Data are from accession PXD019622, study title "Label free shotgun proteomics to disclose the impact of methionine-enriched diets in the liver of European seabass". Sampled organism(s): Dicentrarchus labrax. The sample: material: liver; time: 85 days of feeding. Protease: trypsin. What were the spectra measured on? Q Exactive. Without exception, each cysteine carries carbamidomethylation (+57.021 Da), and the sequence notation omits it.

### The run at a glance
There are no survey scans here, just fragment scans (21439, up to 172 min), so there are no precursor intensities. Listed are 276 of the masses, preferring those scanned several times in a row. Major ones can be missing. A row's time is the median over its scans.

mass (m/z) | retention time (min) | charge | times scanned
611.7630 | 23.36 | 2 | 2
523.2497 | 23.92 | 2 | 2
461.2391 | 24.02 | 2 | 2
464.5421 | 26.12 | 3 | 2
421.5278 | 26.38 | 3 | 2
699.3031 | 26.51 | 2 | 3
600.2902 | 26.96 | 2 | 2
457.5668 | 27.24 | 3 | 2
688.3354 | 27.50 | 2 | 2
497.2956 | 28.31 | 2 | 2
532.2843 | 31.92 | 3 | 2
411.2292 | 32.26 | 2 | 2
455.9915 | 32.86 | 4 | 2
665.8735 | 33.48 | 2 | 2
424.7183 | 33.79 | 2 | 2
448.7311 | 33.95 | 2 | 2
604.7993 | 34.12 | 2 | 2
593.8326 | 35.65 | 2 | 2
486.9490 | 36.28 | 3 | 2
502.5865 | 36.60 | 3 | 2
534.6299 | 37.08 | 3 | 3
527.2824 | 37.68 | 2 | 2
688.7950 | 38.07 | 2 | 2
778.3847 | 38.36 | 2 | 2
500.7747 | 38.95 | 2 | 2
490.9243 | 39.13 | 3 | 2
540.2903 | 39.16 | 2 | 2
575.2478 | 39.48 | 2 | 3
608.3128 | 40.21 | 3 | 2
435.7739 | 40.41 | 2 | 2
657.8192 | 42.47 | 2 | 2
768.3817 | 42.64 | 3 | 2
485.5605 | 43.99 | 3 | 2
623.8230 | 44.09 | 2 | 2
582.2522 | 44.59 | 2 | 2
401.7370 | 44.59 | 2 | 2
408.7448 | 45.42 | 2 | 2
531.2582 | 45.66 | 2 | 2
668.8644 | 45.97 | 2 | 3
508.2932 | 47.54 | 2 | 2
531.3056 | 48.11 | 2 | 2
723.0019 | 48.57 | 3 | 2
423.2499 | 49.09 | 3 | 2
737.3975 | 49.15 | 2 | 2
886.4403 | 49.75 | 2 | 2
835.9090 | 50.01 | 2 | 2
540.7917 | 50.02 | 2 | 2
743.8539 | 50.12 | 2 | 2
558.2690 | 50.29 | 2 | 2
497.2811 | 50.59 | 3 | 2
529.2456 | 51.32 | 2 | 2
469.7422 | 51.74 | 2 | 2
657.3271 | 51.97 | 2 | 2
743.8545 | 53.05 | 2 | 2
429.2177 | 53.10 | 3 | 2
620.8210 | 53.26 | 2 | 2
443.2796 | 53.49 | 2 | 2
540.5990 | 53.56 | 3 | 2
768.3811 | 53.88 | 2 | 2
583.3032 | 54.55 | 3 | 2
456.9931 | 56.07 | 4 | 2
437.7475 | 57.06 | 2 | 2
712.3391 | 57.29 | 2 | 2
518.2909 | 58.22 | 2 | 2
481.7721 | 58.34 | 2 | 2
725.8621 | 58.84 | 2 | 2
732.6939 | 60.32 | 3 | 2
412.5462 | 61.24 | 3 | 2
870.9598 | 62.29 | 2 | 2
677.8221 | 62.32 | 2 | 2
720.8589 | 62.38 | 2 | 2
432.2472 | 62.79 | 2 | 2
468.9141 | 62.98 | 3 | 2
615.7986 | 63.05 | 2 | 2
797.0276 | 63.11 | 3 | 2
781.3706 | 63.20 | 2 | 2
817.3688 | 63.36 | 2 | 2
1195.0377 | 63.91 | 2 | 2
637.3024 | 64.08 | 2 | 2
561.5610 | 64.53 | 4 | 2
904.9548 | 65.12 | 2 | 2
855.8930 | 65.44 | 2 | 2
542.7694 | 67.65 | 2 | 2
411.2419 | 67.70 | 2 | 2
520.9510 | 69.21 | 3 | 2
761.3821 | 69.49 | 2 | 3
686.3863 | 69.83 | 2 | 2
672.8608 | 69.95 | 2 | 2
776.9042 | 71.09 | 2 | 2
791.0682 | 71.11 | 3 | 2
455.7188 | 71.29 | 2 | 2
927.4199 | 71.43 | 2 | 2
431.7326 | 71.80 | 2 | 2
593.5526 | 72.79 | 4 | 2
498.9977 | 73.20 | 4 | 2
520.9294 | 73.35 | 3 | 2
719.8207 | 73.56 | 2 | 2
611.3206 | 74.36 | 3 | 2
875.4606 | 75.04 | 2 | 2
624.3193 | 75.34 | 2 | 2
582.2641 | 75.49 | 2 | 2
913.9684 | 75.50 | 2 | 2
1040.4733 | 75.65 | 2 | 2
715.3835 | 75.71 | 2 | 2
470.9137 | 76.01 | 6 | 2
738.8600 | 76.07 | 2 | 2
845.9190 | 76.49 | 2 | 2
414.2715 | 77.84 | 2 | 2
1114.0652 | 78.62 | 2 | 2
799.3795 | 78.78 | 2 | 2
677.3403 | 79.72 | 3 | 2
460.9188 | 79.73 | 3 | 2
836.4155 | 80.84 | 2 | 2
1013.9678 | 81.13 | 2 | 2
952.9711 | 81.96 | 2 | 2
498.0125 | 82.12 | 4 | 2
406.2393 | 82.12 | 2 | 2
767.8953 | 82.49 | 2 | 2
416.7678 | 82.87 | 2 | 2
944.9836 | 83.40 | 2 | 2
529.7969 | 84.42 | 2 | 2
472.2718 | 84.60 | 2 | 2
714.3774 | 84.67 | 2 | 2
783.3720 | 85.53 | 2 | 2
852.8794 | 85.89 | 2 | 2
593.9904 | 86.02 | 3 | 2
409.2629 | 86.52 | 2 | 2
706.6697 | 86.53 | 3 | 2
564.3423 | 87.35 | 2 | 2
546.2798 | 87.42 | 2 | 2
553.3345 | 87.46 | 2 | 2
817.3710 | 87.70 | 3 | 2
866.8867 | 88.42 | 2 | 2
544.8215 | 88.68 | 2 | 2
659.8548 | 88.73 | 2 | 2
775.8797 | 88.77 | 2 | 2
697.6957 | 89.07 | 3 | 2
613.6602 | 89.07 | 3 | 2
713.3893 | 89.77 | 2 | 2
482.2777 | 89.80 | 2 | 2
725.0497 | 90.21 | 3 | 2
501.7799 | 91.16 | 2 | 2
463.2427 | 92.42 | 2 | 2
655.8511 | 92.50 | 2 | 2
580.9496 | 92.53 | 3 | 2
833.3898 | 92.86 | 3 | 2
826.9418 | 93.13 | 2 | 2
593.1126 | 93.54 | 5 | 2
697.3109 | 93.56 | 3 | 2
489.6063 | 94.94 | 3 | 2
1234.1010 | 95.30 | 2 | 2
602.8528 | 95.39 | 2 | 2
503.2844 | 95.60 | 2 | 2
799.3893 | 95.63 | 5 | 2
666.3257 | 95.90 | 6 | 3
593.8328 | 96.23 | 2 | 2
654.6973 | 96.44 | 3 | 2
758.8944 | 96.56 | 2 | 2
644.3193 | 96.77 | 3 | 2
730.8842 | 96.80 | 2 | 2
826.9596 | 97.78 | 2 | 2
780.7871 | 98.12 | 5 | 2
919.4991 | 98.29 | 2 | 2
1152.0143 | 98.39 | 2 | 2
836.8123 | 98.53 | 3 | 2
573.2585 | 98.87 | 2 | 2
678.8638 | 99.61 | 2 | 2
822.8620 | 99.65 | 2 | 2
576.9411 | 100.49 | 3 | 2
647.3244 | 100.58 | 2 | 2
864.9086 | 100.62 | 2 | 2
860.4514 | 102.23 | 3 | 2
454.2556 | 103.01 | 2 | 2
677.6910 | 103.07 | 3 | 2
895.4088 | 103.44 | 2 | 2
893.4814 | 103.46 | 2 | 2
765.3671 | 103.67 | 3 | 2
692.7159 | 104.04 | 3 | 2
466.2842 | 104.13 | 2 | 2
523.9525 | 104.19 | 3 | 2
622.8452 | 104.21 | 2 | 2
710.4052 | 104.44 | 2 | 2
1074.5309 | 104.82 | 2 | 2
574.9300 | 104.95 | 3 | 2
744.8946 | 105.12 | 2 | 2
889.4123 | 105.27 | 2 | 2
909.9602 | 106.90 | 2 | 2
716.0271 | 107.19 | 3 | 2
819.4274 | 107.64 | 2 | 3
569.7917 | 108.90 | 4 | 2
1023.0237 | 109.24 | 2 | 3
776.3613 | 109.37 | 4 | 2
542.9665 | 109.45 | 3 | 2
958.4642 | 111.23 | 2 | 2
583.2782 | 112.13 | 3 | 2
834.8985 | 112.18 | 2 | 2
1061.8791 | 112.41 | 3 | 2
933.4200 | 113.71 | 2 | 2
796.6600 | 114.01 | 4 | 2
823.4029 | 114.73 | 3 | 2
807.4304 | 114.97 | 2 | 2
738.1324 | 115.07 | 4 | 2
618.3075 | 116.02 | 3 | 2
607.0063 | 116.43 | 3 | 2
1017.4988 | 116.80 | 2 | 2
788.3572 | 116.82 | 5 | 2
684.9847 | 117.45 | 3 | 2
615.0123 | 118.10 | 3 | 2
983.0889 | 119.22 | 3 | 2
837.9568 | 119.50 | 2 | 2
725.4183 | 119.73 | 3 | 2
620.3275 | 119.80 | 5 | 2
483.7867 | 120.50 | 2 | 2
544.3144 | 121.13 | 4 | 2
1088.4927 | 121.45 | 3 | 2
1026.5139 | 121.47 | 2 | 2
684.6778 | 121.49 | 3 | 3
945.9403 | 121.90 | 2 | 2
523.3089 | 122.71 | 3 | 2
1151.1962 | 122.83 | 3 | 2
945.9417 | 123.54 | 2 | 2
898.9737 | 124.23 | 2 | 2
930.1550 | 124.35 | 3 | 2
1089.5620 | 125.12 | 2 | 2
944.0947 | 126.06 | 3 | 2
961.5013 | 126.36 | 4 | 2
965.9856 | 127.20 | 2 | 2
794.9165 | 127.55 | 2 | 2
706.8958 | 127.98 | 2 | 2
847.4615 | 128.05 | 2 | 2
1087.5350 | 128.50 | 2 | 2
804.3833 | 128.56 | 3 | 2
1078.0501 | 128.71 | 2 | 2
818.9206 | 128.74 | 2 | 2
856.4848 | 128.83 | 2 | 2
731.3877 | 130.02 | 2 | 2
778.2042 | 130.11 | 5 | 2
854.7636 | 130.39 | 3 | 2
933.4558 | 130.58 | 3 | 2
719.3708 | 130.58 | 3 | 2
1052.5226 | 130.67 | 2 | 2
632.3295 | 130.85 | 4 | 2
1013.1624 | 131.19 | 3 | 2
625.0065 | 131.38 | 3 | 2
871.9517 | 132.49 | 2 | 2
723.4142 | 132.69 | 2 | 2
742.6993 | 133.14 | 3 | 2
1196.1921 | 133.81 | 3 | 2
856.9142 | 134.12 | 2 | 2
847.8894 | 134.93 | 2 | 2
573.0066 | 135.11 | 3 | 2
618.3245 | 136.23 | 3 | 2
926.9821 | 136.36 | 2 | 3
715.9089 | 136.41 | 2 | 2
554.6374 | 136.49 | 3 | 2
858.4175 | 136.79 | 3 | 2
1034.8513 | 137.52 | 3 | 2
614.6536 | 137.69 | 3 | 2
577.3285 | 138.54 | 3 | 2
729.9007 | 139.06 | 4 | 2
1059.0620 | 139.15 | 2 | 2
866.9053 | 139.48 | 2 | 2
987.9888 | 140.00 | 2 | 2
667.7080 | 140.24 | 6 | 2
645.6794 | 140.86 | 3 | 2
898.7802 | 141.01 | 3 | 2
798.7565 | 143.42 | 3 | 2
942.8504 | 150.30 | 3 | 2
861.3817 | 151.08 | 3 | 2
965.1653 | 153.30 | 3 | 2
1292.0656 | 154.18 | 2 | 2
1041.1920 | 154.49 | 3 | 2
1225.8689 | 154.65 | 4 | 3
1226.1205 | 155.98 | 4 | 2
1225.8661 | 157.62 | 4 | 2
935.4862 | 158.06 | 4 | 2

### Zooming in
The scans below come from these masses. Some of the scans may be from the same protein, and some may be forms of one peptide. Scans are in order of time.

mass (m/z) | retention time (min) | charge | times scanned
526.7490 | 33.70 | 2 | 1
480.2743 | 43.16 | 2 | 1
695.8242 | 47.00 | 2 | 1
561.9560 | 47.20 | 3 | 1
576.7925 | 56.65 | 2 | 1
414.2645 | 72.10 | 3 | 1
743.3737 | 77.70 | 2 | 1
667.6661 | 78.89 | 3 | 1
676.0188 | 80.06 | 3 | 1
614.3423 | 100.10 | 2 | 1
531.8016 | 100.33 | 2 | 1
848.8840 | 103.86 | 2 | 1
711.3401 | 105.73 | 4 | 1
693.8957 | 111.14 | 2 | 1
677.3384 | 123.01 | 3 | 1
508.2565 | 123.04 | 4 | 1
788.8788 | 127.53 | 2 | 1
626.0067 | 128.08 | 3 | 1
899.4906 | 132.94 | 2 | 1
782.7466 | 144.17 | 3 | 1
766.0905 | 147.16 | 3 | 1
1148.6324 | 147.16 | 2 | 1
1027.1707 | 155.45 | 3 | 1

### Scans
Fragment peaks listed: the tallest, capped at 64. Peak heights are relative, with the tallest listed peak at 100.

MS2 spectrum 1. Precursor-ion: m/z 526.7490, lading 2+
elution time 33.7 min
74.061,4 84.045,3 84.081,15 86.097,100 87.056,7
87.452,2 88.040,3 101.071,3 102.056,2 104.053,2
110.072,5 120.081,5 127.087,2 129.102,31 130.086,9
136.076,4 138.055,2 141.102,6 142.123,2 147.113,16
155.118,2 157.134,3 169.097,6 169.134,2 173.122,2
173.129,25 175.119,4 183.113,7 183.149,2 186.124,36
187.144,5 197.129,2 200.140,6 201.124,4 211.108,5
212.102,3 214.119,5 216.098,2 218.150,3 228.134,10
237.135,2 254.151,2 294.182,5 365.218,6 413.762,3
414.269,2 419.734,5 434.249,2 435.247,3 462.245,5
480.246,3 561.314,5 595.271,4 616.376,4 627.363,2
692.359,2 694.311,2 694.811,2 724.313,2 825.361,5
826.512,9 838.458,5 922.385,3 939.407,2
Ion assignments:
147.113 y1
294.182 y2
365.218 y3
480.246 y4
595.271 y5
724.313 y6
825.361 y7
939.407 y8
228.134 b2
129.102 y1-H2O
130.086 y1-NH3
922.385 y8-NH3
211.108 b2-NH3
200.140 a2
216.098 NT internal
74.061 Imm-T
84.045 Imm-E-H2O
84.081 Imm-K-NH3
86.097 Imm-L/I
87.056 Imm-N
88.040 Imm-D
102.056 Imm-E
120.081 Imm-F
Candidate sequences:
#1 INTEDDAFK | almost certain

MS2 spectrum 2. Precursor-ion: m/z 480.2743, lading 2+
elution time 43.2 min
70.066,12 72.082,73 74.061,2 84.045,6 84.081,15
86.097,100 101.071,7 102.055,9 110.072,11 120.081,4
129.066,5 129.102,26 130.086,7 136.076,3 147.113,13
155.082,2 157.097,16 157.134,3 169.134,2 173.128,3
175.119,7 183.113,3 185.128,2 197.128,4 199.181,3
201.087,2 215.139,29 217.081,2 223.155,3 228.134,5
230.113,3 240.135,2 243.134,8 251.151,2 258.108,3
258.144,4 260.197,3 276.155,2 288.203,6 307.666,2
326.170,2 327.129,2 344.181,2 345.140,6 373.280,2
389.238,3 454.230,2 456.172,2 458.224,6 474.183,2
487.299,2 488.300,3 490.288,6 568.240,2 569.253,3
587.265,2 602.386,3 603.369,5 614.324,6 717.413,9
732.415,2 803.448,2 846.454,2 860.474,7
Ion assignments:
147.113 y1
276.155 y2
389.238 y3
490.288 y4
603.369 y5
732.415 y6
803.448 y7
860.474 y8
157.097 b2
228.134 b3
130.086 y1-NH3
258.144 y2-H2O
129.102 a2
101.071 GA-CO internal
129.066 GA internal
197.128 IT-H2O internal
201.087 AE internal
215.139 IT internal
243.134 EI internal
258.108 GAE internal
326.170 EIT-H2O internal
344.181 EIT internal
72.082 Imm-V
74.061 Imm-T
84.045 Imm-E-H2O
84.081 Imm-K-NH3
86.097 Imm-L/I
102.055 Imm-E
Candidate sequences:
#1 VGAEITLEK | almost certain

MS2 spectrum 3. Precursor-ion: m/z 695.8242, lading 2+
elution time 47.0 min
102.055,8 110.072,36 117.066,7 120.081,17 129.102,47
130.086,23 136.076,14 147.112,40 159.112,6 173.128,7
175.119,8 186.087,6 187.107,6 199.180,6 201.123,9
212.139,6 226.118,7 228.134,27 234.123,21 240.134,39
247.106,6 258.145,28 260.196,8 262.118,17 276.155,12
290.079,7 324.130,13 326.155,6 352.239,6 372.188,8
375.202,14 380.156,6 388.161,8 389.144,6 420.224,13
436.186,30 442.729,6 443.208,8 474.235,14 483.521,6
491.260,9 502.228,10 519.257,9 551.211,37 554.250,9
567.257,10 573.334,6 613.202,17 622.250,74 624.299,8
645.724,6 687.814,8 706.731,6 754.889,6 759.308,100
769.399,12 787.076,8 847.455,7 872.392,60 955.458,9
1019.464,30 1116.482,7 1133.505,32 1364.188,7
Ion assignments:
147.112 y1
276.155 y2
436.186 y3
551.211 y4
622.250 y5
759.308 y6
380.156 y6++
872.392 y7
1019.464 y8
1133.505 y9
567.257 y9++
258.145 b3
372.188 b4
519.257 b5
769.399 b7
955.458 b9
129.102 y1-H2O
130.086 y1-NH3
1116.482 y9-NH3
240.134 b3-H2O
502.228 b5-NH3
117.066 a2
491.260 a5
173.128 SI-CO internal
201.123 SI internal
228.134 IN internal
234.123 NF-CO internal
262.118 NF internal
290.079 CE internal
324.130 HAD internal
375.202 INF internal
102.055 Imm-E
110.072 Imm-H
120.081 Imm-F
Candidate sequences:
#1 GSINFLHADCEK | almost certain

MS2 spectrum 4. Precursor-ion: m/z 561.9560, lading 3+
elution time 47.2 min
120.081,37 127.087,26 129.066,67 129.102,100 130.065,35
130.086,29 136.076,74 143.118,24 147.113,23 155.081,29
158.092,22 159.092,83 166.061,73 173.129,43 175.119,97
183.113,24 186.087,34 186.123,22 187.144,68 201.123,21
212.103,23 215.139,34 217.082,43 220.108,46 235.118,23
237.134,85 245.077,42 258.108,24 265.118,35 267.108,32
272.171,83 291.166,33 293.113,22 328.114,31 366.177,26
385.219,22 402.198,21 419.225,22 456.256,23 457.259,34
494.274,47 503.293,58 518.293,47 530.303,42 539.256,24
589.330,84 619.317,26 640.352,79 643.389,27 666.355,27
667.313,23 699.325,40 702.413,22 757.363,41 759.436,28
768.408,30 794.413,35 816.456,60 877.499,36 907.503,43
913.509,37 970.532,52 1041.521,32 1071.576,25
Ion assignments:
147.113 y1
291.166 y3
419.225 y4
518.293 y5
589.330 y6
702.413 y7
759.436 y8
816.456 y9
913.509 y10
457.259 y10++
970.532 y11
1071.576 y12
129.066 b2
258.108 b3
129.102 y1-H2O
130.086 y1-NH3
402.198 y4-NH3
212.103 GPG internal
Candidate sequences:
#1 GAEAANVTGPGGIAVQGSK | highly likely

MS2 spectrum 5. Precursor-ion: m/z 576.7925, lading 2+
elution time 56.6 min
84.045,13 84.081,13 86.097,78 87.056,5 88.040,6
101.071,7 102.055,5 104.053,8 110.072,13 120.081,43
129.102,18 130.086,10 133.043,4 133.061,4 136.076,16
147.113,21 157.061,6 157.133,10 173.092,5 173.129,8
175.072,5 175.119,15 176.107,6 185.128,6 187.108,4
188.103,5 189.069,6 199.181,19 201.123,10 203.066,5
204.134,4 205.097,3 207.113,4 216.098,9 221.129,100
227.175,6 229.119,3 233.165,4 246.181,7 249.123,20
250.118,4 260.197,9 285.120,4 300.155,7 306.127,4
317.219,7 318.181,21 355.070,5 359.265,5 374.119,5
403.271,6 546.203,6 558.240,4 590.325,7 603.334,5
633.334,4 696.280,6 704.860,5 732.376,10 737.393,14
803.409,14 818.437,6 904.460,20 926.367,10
Ion assignments:
147.113 y1
246.181 y2
359.265 y3
603.334 y5
732.376 y6
803.409 y7
904.460 y8
249.123 b2
129.102 y1-H2O
130.086 y1-NH3
221.129 a2
173.092 TA internal
201.123 DI-CO internal
229.119 DI internal
374.119 EED internal
84.045 Imm-E-H2O
84.081 Imm-K-NH3
86.097 Imm-L/I
88.040 Imm-D
102.055 Imm-E
120.081 Imm-F
Candidate sequences:
#1 TFTAEEDIVK | almost certain

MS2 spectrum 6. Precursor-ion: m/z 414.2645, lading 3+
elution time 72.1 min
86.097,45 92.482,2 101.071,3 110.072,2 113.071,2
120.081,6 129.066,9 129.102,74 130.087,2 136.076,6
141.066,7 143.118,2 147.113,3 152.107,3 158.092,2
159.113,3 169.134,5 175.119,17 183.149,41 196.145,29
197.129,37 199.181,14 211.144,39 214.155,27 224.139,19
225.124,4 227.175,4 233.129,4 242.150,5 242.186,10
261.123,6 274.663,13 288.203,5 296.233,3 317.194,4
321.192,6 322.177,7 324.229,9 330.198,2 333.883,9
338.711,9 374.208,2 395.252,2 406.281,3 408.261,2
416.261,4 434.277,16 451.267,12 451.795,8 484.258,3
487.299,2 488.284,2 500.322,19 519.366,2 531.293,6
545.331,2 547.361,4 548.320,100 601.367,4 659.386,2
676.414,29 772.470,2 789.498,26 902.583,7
Ion assignments:
175.119 y1
288.203 y2
451.267 y3
548.320 y4
274.663 y4++
676.414 y5
338.711 y5++
789.498 y6
395.252 y6++
902.583 y7
451.795 y7++
500.322 y8++
333.883 y8+++
242.150 b2
158.092 y1-NH3
531.293 y4-NH3
659.386 y5-NH3
330.198 y5-NH3++
772.470 y6-NH3
224.139 b2-H2O
225.124 b2-NH3
321.192 b3-H2O
322.177 b3-NH3
434.277 b4-H2O
547.361 b5-H2O
101.071 a1
214.155 a2
408.261 p-H2O+++
183.149 LP-CO internal
199.181 LI-CO internal
211.144 LP internal
227.175 LI internal
233.129 PY-CO internal
242.186 IK internal
261.123 PY internal
324.229 LPL internal
374.208 PYL internal
86.097 Imm-L/I
136.076 Imm-Y
Candidate sequences:
#1 QLPLIKPYLR | almost certain

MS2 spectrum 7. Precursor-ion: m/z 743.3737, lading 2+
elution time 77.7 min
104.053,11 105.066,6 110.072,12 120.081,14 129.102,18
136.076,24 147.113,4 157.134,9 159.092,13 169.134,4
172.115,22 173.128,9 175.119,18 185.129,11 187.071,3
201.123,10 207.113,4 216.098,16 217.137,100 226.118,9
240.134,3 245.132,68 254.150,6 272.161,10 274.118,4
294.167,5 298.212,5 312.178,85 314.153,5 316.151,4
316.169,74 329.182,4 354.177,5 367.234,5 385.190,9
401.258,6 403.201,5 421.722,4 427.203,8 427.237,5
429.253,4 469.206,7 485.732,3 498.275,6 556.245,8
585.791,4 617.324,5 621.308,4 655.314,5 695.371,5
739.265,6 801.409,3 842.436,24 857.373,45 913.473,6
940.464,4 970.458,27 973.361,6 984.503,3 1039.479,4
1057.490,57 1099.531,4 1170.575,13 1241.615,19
Ion assignments:
175.119 y1
312.178 y2
427.203 y3
556.245 y4
655.314 y5
857.373 y7
970.458 y8
485.732 y8++
1057.490 y9
1170.575 y10
585.791 y10++
1241.615 y11
621.308 y11++
245.132 b2
316.169 b3
429.253 b4
294.167 y2-H2O
1039.479 y9-H2O
498.275 b5-H2O
217.137 a2
401.258 a4
157.134 IA-CO internal
173.128 LS-CO internal
185.129 IA internal
201.123 LS internal
254.150 ALS-H2O internal
272.161 ALS internal
298.212 IAL internal
316.151 SID internal
104.053 Imm-M
110.072 Imm-H
Candidate sequences:
#1 MIALSIDSVEDHR | almost certain

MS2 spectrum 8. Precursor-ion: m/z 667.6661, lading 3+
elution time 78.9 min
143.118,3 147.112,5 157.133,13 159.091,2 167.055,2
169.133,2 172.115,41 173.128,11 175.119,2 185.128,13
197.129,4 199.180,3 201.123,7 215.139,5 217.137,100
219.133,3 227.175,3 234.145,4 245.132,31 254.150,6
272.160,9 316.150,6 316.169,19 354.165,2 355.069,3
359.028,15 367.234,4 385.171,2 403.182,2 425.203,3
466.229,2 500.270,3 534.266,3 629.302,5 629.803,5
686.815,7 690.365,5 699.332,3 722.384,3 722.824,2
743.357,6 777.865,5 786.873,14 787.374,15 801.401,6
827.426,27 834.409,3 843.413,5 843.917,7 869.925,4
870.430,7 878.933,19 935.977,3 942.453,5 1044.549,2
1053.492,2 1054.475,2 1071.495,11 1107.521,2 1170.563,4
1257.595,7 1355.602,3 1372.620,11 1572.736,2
Against scan 7, the neutral mass is about 515.24 Da heavier. The peaks in common include scan 7's b2 and b3. Shifted by that mass: scan 7's y1 to 690.365 (y5 here), y2 to 827.426 (y6 here), y3 to 942.453 (y7 here), y4 to 1071.495 (y8 here), y5 to 1170.563 (y9 here).
Ion assignments:
147.112 y1
234.145 y2
534.266 y4
690.365 y5
827.426 y6
942.453 y7
1071.495 y8
1170.563 y9
1257.595 y10
629.302 y10++
1372.620 y11
686.815 y11++
743.357 y12++
1572.736 y13
786.873 y13++
843.413 y14++
878.933 y15++
245.132 b2
316.169 b3
1053.492 y8-H2O
1054.475 y8-NH3
1355.602 y11-NH3
777.865 y13-H2O++
834.409 y14-H2O++
869.925 y15-H2O++
217.137 a2
157.133 IA-CO internal
173.128 LS-CO internal
185.128 IA internal
201.123 LS internal
254.150 ALS-H2O internal
272.160 ALS internal
316.150 SID internal
403.182 SIDS internal
159.091 Imm-W
629.803 y10++ iso1
787.374 y13++ iso1
843.917 y14++ iso1
870.430 y15-H2O++ iso1
Candidate sequences:
#1 MIALSIDSVEDHRNWSK | almost certain

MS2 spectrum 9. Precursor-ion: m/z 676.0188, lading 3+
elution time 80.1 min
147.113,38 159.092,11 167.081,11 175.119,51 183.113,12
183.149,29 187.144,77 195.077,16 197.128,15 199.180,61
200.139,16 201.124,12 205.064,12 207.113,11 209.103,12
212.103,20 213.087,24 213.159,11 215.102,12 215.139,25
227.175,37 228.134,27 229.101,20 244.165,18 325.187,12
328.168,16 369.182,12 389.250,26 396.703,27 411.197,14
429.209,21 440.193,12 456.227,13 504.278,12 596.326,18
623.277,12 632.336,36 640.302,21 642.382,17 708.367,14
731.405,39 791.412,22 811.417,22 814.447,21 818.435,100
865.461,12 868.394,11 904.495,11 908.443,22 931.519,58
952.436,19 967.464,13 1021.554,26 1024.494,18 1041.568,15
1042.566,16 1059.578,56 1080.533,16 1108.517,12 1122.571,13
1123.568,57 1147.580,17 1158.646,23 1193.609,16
Ion assignments:
175.119 y1
389.250 y3
504.278 y4
632.336 y5
731.405 y6
818.435 y7
931.519 y8
1059.578 y9
1158.646 y10
429.209 b4
640.302 b6
369.182 b7++
868.394 b8
967.464 b9
1041.568 y9-H2O
411.197 b4-H2O
623.277 b6-NH3
328.168 PMV internal
440.193 PNPM internal
456.227 PMVQ internal
1042.566 y9-H2O iso1
Candidate sequences:
#1 GNKEPNPMVQLSVQDITR | almost certain

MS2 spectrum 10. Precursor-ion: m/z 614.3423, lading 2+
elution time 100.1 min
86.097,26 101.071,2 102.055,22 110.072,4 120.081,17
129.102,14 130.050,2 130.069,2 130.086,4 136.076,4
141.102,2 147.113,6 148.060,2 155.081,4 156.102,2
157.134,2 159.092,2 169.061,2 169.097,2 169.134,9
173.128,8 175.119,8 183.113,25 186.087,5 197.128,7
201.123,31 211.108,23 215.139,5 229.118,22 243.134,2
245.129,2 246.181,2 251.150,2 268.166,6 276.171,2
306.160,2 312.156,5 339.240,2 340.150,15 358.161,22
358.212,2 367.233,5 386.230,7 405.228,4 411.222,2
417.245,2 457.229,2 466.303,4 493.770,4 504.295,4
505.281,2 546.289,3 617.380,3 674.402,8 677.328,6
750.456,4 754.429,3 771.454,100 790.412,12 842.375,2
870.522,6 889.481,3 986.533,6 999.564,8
Ion assignments:
175.119 y1
306.160 y2
405.228 y3
504.295 y4
617.380 y5
674.402 y6
771.454 y7
386.230 y7++
870.522 y8
999.564 y9
229.118 b2
358.161 b3
457.229 b4
754.429 y7-NH3
211.108 b2-H2O
340.150 b3-H2O
102.055 a1
201.123 a2
155.081 PG internal
169.134 VP-CO internal
197.128 VP internal
268.166 PGL internal
367.233 VPGL internal
466.303 PGLVV internal
86.097 Imm-L/I
Candidate sequences:
#1 EVEVPGLVVMR | almost certain
Likely co-fragmented peptide: LEPVIMELER, charge 2, m/z 614.83; its peaks: b2 243.134, y3 417.245, y4 546.289, y5 677.328, y6 790.412, y7 889.481, y8 986.533

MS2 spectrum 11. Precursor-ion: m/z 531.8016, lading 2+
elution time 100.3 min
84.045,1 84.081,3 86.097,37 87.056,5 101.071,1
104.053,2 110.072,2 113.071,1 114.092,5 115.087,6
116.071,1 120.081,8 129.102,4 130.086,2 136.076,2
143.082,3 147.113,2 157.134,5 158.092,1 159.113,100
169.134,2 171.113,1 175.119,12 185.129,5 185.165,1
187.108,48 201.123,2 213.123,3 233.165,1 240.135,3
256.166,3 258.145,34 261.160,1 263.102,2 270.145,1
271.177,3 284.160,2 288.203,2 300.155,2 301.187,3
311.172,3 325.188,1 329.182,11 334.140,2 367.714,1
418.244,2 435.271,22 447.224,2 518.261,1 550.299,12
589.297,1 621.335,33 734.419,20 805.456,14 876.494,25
Ion assignments:
175.119 y1
288.203 y2
435.271 y3
550.299 y4
621.335 y5
311.172 y5++
734.419 y6
367.714 y6++
805.456 y7
876.494 y8
187.108 b2
258.145 b3
329.182 b4
158.092 y1-NH3
271.177 y2-NH3
418.244 y3-NH3
240.135 b3-H2O
159.113 a2
301.187 a4
115.087 AA-CO internal
143.082 AA internal
157.134 AI-CO internal
171.113 VA internal
185.129 AI internal
233.165 FI-CO internal
256.166 AAI internal
261.160 FI internal
263.102 DF internal
300.155 IAD internal
334.140 ADF internal
447.224 IADF internal
86.097 Imm-L/I
120.081 Imm-F
Candidate sequences:
#1 SVAAIADFIR | almost certain

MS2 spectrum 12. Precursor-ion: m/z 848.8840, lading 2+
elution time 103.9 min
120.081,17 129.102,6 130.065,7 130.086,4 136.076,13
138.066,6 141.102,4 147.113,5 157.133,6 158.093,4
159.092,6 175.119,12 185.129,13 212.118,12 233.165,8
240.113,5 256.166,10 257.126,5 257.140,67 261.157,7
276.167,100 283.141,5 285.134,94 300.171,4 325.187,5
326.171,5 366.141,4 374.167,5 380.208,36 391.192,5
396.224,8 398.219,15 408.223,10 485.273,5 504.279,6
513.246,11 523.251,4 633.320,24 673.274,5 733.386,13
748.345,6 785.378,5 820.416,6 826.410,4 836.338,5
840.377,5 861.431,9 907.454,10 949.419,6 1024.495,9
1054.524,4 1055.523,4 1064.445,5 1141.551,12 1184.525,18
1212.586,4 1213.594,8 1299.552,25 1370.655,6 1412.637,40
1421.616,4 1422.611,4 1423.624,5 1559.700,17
Ion assignments:
175.119 y1
504.279 y4
633.320 y5
1055.523 y8
1559.700 y12
1064.445 b8
158.093 y1-NH3
840.377 p-NH3++
Candidate sequences:
#1 HSQCEERHESNKR | about even

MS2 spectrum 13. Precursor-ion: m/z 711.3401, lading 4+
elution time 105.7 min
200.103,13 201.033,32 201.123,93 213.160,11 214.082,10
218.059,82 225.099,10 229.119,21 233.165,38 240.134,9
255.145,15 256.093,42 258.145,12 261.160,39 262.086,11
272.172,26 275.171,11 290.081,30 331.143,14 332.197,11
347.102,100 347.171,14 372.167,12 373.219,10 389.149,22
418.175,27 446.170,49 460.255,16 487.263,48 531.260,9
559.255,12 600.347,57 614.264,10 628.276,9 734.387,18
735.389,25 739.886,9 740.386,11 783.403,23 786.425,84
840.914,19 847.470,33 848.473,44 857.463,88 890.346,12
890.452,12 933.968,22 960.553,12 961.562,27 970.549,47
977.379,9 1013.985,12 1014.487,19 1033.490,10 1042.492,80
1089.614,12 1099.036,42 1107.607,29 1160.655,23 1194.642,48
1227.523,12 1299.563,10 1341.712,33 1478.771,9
Ion assignments:
272.172 y2
373.219 y3
487.263 y4
600.347 y5
786.425 y6
857.463 y7
970.549 y8
1107.607 y9
1194.642 y10
1341.712 y11
1478.771 y12
739.886 y12++
783.403 y13++
840.914 y14++
890.452 y15++
933.968 y16++
1013.985 y17++
1042.492 y18++
1099.036 y19++
201.123 b2
258.145 b3
418.175 b4
255.145 y2-NH3
1033.490 y18-H2O++
240.134 b3-H2O
628.276 b6-H2O
213.160 VI internal
218.059 GC internal
225.099 SH internal
229.119 EV internal
262.086 CE-CO internal
290.081 CE internal
331.143 IGC internal
347.102 GCE internal
372.167 SHF internal
389.149 CEV internal
446.170 GCEV internal
740.386 y12++ iso1
1014.487 y17++ iso1
Candidate sequences:
#1 SIGCEVIGCSVDSHFSHLAWINTPR | almost certain
Likely co-fragmented peptide: IFAQIISVCVAAK, charge 2, m/z 710.41; its peaks: b2 261.160, b3 332.197, b4 460.255, y7 734.387, y8 847.470, y9 960.553

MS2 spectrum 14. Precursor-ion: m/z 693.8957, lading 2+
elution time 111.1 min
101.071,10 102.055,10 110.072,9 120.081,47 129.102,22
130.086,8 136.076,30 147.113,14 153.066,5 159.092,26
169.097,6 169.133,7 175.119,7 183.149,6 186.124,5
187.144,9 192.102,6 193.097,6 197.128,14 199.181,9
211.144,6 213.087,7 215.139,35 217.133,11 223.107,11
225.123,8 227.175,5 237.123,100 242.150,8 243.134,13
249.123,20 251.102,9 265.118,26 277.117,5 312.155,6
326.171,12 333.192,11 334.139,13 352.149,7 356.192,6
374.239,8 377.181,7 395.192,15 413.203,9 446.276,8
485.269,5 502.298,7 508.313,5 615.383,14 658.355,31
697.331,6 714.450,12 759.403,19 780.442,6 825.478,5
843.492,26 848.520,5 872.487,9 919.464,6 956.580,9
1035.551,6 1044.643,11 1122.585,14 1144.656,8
Ion assignments:
147.113 y1
374.239 y3
502.298 y4
615.383 y5
714.450 y6
843.492 y7
956.580 y8
1144.656 y10
243.134 b2
129.102 y1-H2O
130.086 y1-NH3
485.269 y4-NH3
825.478 y7-H2O
225.123 b2-H2O
312.155 b3-H2O
413.203 b4-H2O
102.055 a1
215.139 a2
356.192 LQN internal
101.071 Imm-Q
Candidate sequences:
#1 ELSTIEVLQNLK | almost certain
Likely co-fragmented peptide: TYSYLTPDLWK, charge 2, m/z 693.85; its peaks: b2 265.118, y2 333.192, b3 352.149, y3 446.276, y5 658.355, y6 759.403, y7 872.487, y8 1035.551, y9 1122.585

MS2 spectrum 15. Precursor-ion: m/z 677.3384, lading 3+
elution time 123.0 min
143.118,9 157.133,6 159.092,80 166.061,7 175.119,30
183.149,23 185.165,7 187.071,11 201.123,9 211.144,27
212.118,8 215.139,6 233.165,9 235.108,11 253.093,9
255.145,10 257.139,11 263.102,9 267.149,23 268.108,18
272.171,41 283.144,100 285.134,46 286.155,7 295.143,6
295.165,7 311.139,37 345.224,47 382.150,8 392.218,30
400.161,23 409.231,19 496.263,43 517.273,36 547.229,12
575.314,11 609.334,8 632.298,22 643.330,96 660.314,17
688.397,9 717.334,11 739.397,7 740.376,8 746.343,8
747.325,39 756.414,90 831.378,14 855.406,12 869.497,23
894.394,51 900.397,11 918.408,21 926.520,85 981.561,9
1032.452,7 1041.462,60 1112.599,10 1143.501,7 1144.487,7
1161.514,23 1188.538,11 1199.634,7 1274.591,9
Ion assignments:
175.119 y1
272.171 y2
409.231 y3
496.263 y4
643.330 y5
756.414 y6
869.497 y7
926.520 y8
1112.599 y9
1199.634 y10
285.134 b2
400.161 b3
547.229 b4
660.314 b5
717.334 b6
831.378 b7
918.408 b8
1161.514 b10
1274.591 b11
255.145 y2-NH3
382.150 b3-H2O
900.397 b8-H2O
1143.501 b10-H2O
1144.487 b10-NH3
257.139 a2
235.108 FS internal
253.093 HD internal
263.102 DF internal
159.092 Imm-W
Candidate sequences:
#1 FHDFLGNSWGILFSHPR | almost certain
Likely co-fragmented peptide: HTSYISGPWFDMYLSAR, charge 3, m/z 677.65; its peaks: y5 609.334, y6 740.376, b7 746.343, y7 855.406

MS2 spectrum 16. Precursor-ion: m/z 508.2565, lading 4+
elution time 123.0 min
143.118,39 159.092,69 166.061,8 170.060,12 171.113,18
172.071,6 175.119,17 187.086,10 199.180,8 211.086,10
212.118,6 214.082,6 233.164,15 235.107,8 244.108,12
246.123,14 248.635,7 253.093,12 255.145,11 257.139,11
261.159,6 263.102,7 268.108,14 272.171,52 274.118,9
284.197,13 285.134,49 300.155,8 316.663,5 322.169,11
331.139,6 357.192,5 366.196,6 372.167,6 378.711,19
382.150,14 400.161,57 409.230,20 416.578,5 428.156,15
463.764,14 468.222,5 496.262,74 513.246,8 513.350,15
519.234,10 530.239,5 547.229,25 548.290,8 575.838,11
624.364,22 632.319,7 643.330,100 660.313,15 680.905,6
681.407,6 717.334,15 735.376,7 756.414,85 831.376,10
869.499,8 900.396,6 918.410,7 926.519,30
Same neutral mass as scan 15, at another charge and at about the same time. Recurring here: scan 15's y1, y2, y3, y4, y5, y6, y7 and y8.
Ion assignments:
175.119 y1
272.171 y2
409.230 y3
496.262 y4
248.635 y4++
643.330 y5
322.169 y5++
756.414 y6
378.711 y6++
869.499 y7
926.519 y8
463.764 y8++
285.134 b2
400.161 b3
547.229 b4
274.118 b4++
660.313 b5
717.334 b6
831.376 b7
918.410 b8
255.145 y2-NH3
548.290 y9-NH3++
382.150 b3-H2O
900.396 b8-H2O
257.139 a2
372.167 a3
519.234 a4
632.319 a5
143.118 LG-CO internal
171.113 LG internal
172.071 GN internal
233.164 FL-CO internal
235.107 FS internal
244.108 WG internal
253.093 HD internal
261.159 FL internal
263.102 DF internal
284.197 GIL internal
331.139 SWG internal
357.192 WGI internal
513.246 HDFL internal
159.092 Imm-W
Candidate sequences:
#1 FHDFLGNSWGILFSHPR | almost certain

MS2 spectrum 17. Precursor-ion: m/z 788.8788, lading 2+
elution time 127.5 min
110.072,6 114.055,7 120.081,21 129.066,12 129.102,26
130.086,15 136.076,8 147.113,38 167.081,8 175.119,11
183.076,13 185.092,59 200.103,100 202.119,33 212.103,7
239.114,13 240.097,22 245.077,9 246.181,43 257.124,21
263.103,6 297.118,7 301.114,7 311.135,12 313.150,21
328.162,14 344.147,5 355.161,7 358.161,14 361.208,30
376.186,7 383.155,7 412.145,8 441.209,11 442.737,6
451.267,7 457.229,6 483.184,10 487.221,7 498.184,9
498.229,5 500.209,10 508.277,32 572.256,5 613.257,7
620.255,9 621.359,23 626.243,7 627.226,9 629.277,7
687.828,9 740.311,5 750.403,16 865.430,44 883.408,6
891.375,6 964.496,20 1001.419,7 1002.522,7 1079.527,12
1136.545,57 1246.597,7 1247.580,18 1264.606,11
Ion assignments: none made
Candidate sequences: no reliable match

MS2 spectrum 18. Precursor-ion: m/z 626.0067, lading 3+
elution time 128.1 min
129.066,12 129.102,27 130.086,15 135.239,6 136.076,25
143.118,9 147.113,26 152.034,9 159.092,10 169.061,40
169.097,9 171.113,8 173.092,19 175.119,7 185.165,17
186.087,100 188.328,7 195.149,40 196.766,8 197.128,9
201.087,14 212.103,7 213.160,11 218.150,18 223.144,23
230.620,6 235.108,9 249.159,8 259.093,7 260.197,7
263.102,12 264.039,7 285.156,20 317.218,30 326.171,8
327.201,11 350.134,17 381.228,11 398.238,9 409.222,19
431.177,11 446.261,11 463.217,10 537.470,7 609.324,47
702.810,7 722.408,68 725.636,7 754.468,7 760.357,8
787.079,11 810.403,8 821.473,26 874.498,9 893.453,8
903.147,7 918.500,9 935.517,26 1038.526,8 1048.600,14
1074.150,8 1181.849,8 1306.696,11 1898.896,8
Ion assignments:
147.113 y1
260.197 y2
317.218 y3
446.261 y4
609.324 y5
722.408 y6
821.473 y7
935.517 y8
1048.600 y9
1306.696 y11
186.087 b2
285.156 b3
398.238 b4
129.102 y1-H2O
130.086 y1-NH3
918.500 y8-NH3
169.061 b2-NH3
810.403 b8-H2O
143.118 GI-CO internal
171.113 GI internal
173.092 TA internal
185.165 VL-CO internal
201.087 AE internal
213.160 VL internal
259.093 EE internal
327.201 LNV internal
350.134 YEG internal
431.177 TAEE internal
463.217 LYEG internal
136.076 Imm-Y
Candidate sequences:
#1 GQVLTAEELNVLYEGIK | almost certain

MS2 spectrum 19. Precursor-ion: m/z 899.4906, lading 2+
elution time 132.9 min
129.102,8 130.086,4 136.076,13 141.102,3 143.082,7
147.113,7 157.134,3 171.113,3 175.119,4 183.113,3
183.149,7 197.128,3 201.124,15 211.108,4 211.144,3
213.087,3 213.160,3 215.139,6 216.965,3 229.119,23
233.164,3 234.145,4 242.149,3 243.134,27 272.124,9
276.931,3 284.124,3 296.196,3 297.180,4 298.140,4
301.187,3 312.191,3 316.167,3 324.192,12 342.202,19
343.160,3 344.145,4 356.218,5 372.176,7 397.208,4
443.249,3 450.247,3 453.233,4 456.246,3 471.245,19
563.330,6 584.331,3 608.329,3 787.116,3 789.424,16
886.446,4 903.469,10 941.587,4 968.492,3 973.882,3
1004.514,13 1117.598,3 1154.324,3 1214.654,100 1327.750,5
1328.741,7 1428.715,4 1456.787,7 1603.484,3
Ion assignments:
175.119 y1
450.247 y3
563.330 y4
789.424 y6
903.469 y7
1004.514 y8
1117.598 y9
1214.654 y10
1327.750 y11
1456.787 y12
229.119 b2
342.202 b3
471.245 b4
584.331 b5
886.446 y7-NH3
211.108 b2-H2O
324.192 b3-H2O
453.233 b4-H2O
201.124 a2
443.249 a4
183.149 LP-CO internal
197.128 LT-H2O internal
211.144 LP internal
213.160 VI internal
215.139 LT internal
243.134 IE internal
312.191 PLT internal
356.218 IEL internal
Candidate sequences:
#1 EVIELPLTNPELFQR | almost certain

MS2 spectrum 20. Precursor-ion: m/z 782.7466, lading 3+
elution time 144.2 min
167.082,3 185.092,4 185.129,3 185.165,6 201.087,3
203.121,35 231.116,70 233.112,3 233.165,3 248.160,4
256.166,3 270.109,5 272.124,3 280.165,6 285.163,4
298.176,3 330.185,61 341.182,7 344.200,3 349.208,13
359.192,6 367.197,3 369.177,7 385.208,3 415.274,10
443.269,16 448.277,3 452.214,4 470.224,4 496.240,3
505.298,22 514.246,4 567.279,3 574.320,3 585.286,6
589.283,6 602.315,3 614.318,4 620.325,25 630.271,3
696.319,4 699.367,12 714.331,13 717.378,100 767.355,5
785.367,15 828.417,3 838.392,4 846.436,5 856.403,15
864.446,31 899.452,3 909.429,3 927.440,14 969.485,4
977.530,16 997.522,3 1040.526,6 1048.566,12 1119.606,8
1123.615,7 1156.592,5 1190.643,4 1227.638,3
Ion assignments:
248.160 y2
349.208 y3
448.277 y4
505.298 y5
620.325 y6
717.378 y7
359.192 y7++
864.446 y8
977.530 y9
1048.566 y10
1119.606 y11
1190.643 y12
231.116 b2
330.185 b3
443.269 b4
1156.592 b11
1227.638 b12
602.315 y6-H2O
699.367 y7-H2O
846.436 y8-H2O
203.121 a2
415.274 a4
167.082 PS-H2O internal
185.092 PS internal
185.129 AL internal
201.087 EA internal
256.166 AAL internal
270.109 PN(deam)G internal
272.124 AEA internal
280.165 IPS-H2O internal
298.176 IPS internal
344.200 MVI internal
369.177 PN(deam)GV internal
385.208 PSLS internal
470.224 PN(deam)GVT internal
585.286 PSLSEA internal
Candidate sequences:
#1 VMVIPSLSEAEAAALFPN(deam)GVTTK | almost certain

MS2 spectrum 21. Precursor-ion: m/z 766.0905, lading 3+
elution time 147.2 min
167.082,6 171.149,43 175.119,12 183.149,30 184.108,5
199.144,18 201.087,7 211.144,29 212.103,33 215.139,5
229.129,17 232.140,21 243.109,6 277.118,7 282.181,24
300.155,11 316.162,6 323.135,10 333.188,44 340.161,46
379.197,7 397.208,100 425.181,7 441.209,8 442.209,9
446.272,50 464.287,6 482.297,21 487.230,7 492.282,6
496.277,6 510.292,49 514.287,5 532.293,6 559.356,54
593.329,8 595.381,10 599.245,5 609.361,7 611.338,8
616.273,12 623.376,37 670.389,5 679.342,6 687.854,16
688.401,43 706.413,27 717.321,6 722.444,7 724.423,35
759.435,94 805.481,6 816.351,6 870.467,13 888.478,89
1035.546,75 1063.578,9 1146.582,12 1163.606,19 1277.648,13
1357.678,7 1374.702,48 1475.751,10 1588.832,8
Ion assignments:
175.119 y1
232.140 y2
333.188 y3
446.272 y4
559.356 y5
688.401 y6
759.435 y7
888.478 y8
1035.546 y9
1163.606 y10
1277.648 y11
1374.702 y12
687.854 y12++
1475.751 y13
1588.832 y14
199.144 b2
316.162 y3-NH3
670.389 y6-H2O
870.467 y8-H2O
1146.582 y10-NH3
1357.678 y12-NH3
679.342 y12-NH3++
171.149 a2
183.149 PL-CO internal
184.108 PN-CO internal
201.087 EA internal
211.144 PL internal
212.103 PN internal
215.139 LT internal
243.109 NQ internal
277.118 FE internal
282.181 PLA internal
300.155 LAD internal
340.161 PNQ internal
397.208 PLAD internal
441.209 TPNQ internal
487.230 PNQF internal
510.292 PLADI internal
616.273 PNQFE internal
623.376 PLADIL internal
Candidate sequences:
#1 VVPLADILTPNQFEAELLTGR | almost certain

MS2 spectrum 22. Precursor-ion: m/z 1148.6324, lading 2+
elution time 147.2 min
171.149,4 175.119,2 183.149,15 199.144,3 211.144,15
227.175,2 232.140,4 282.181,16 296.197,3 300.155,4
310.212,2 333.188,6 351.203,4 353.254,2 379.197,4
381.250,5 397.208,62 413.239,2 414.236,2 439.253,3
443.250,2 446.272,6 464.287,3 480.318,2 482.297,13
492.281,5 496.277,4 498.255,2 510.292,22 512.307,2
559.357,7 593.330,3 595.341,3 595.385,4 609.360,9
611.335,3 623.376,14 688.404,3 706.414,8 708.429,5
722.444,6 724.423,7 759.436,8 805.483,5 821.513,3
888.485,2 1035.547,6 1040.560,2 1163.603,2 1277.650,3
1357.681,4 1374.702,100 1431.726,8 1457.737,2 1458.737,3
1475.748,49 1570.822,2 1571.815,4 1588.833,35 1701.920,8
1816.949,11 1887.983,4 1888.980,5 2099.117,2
The same neutral mass as scan 21, at another charge and at about the same time. Recurring here: scan 21's y7, y8, y9, y10, y11, y12, y13 and y14.
Ion assignments:
175.119 y1
232.140 y2
333.188 y3
446.272 y4
559.357 y5
688.404 y6
759.436 y7
888.485 y8
1035.547 y9
1163.603 y10
1277.650 y11
1374.702 y12
1475.748 y13
1588.833 y14
1701.920 y15
1816.949 y16
1887.983 y17
199.144 b2
296.197 b3
480.318 b5
595.341 b6
708.429 b7
821.513 b8
1357.681 y12-NH3
1457.737 y13-H2O
1570.822 y14-H2O
1571.815 y14-NH3
1040.560 y19-H2O++
171.149 a2
183.149 PL-CO internal
211.144 PL internal
227.175 IL internal
282.181 PLA internal
300.155 LAD internal
310.212 VPL internal
381.250 VPLA internal
397.208 PLAD internal
413.239 LADI internal
443.250 DILT internal
510.292 PLADI internal
623.376 PLADIL internal
1458.737 y13-H2O iso1
1888.980 y17 iso1
Candidate sequences:
#1 VVPLADILTPNQFEAELLTGR | almost certain

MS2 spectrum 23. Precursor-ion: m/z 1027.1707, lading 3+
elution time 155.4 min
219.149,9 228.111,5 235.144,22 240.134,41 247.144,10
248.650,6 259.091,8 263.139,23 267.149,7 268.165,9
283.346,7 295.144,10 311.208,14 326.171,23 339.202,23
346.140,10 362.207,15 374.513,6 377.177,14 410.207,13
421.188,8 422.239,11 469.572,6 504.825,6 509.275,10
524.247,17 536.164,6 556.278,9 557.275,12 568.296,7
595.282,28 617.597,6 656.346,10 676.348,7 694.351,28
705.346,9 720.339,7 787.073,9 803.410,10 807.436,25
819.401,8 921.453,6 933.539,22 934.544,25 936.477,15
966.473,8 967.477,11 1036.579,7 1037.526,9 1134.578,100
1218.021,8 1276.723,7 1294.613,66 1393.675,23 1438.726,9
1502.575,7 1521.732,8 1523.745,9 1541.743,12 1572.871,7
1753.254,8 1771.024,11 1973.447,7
Ion assignments:
377.177 y3
524.247 y4
595.282 y5
694.351 y6
807.436 y7
936.477 y8
1037.526 y9
1134.578 y10
1294.613 y11
1393.675 y12
263.139 b2
362.207 b3
509.275 b4
656.346 b5
803.410 b6
966.473 b7
1521.732 b12-H2O
235.144 a2
219.149 VF-CO internal
247.144 VF internal
267.149 FF-CO internal
295.144 FF internal
326.171 PLD internal
Candidate sequences:
#1 YVVFFFYPLDFTFVCPTEIVAFSDR | almost certain

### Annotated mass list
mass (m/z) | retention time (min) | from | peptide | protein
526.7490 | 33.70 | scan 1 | INTEDDAFK | Pyridoxal kinase (A0A8C4D901)
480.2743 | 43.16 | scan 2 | VGAEITLEK | esyt1b
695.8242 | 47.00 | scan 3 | GSINFLHADCEK | erp44
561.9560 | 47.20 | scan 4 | GAEAANVTGPGGIAVQGSK | ybx1
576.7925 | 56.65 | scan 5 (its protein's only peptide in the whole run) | TFTAEEDIVK | ap3b1a (rests on one peptide)
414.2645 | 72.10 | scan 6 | QLPLIKPYLR | cltca
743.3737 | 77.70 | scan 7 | MIALSIDSVEDHR | prdx6
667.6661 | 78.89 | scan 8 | MIALSIDSVEDHRNWSK | prdx6
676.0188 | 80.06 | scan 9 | GNKEPNPMVQLSVQDITR | esyt1b
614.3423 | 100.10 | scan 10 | EVEVPGLVVMR | phyh
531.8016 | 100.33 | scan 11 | SVAAIADFIR | erp44
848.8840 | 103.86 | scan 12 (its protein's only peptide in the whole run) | HSQCEERHESNKR (only a guess) | Caspase activity and apoptosis inhibitor 1 (A0A8C4DZQ9), if the peptide is right (rests on one peptide)
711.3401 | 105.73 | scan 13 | SIGCEVIGCSVDSHFSHLAWINTPR | Peroxiredoxin-1 (A0A8C4GTT2)
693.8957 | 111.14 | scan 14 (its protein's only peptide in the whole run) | ELSTIEVLQNLK | Acidic leucine-rich nuclear phosphoprotein 32 family member (A0A8C4NZ68) (rests on one peptide)
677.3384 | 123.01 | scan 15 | FHDFLGNSWGILFSHPR | prdx6
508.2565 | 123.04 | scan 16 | FHDFLGNSWGILFSHPR | prdx6
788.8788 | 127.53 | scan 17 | unknown | -
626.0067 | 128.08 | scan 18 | GQVLTAEELNVLYEGIK | Pyridoxal kinase (A0A8C4D901)
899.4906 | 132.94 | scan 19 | EVIELPLTNPELFQR | psmc6
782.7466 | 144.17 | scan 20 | VMVIPSLSEAEAAALFPN(deam)GVTTK | prdx6
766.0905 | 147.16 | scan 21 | VVPLADILTPNQFEAELLTGR | Pyridoxal kinase (A0A8C4D901)
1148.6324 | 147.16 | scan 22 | VVPLADILTPNQFEAELLTGR | Pyridoxal kinase (A0A8C4D901)
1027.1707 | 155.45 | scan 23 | YVVFFFYPLDFTFVCPTEIVAFSDR | Peroxiredoxin-1 (A0A8C4GTT2)

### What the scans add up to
- Scans 1, 18, 21 and 22: 3 peptides of Pyridoxal kinase (A0A8C4D901). These scans cover residues 52-68, 134-154 and 156-164 of its 312 residues.
- Scans 2 and 9: 2 peptides of Extended synaptotagmin-1 (esyt1b, A0A8C4HT70). These scans cover residues 487-504 and 800-808 of its 1841 residues.
- Scans 3 and 11: 2 peptides of Endoplasmic reticulum protein 44 (erp44, A0A8P4G6L3). These scans cover residues 129-138 and 293-304 of its 410 residues.
- Scans 7, 8, 15, 16 and 20: 4 peptides of Peroxiredoxin-6 (prdx6, A0A8P4KPD6). These scans cover residues 24-40, 67-83 and 185-207 of its 221 residues.
- Scans 13 and 23: 2 peptides of Peroxiredoxin-1 (A0A8C4GTT2). These scans cover residues 37-61 and 67-91 of its 199 residues.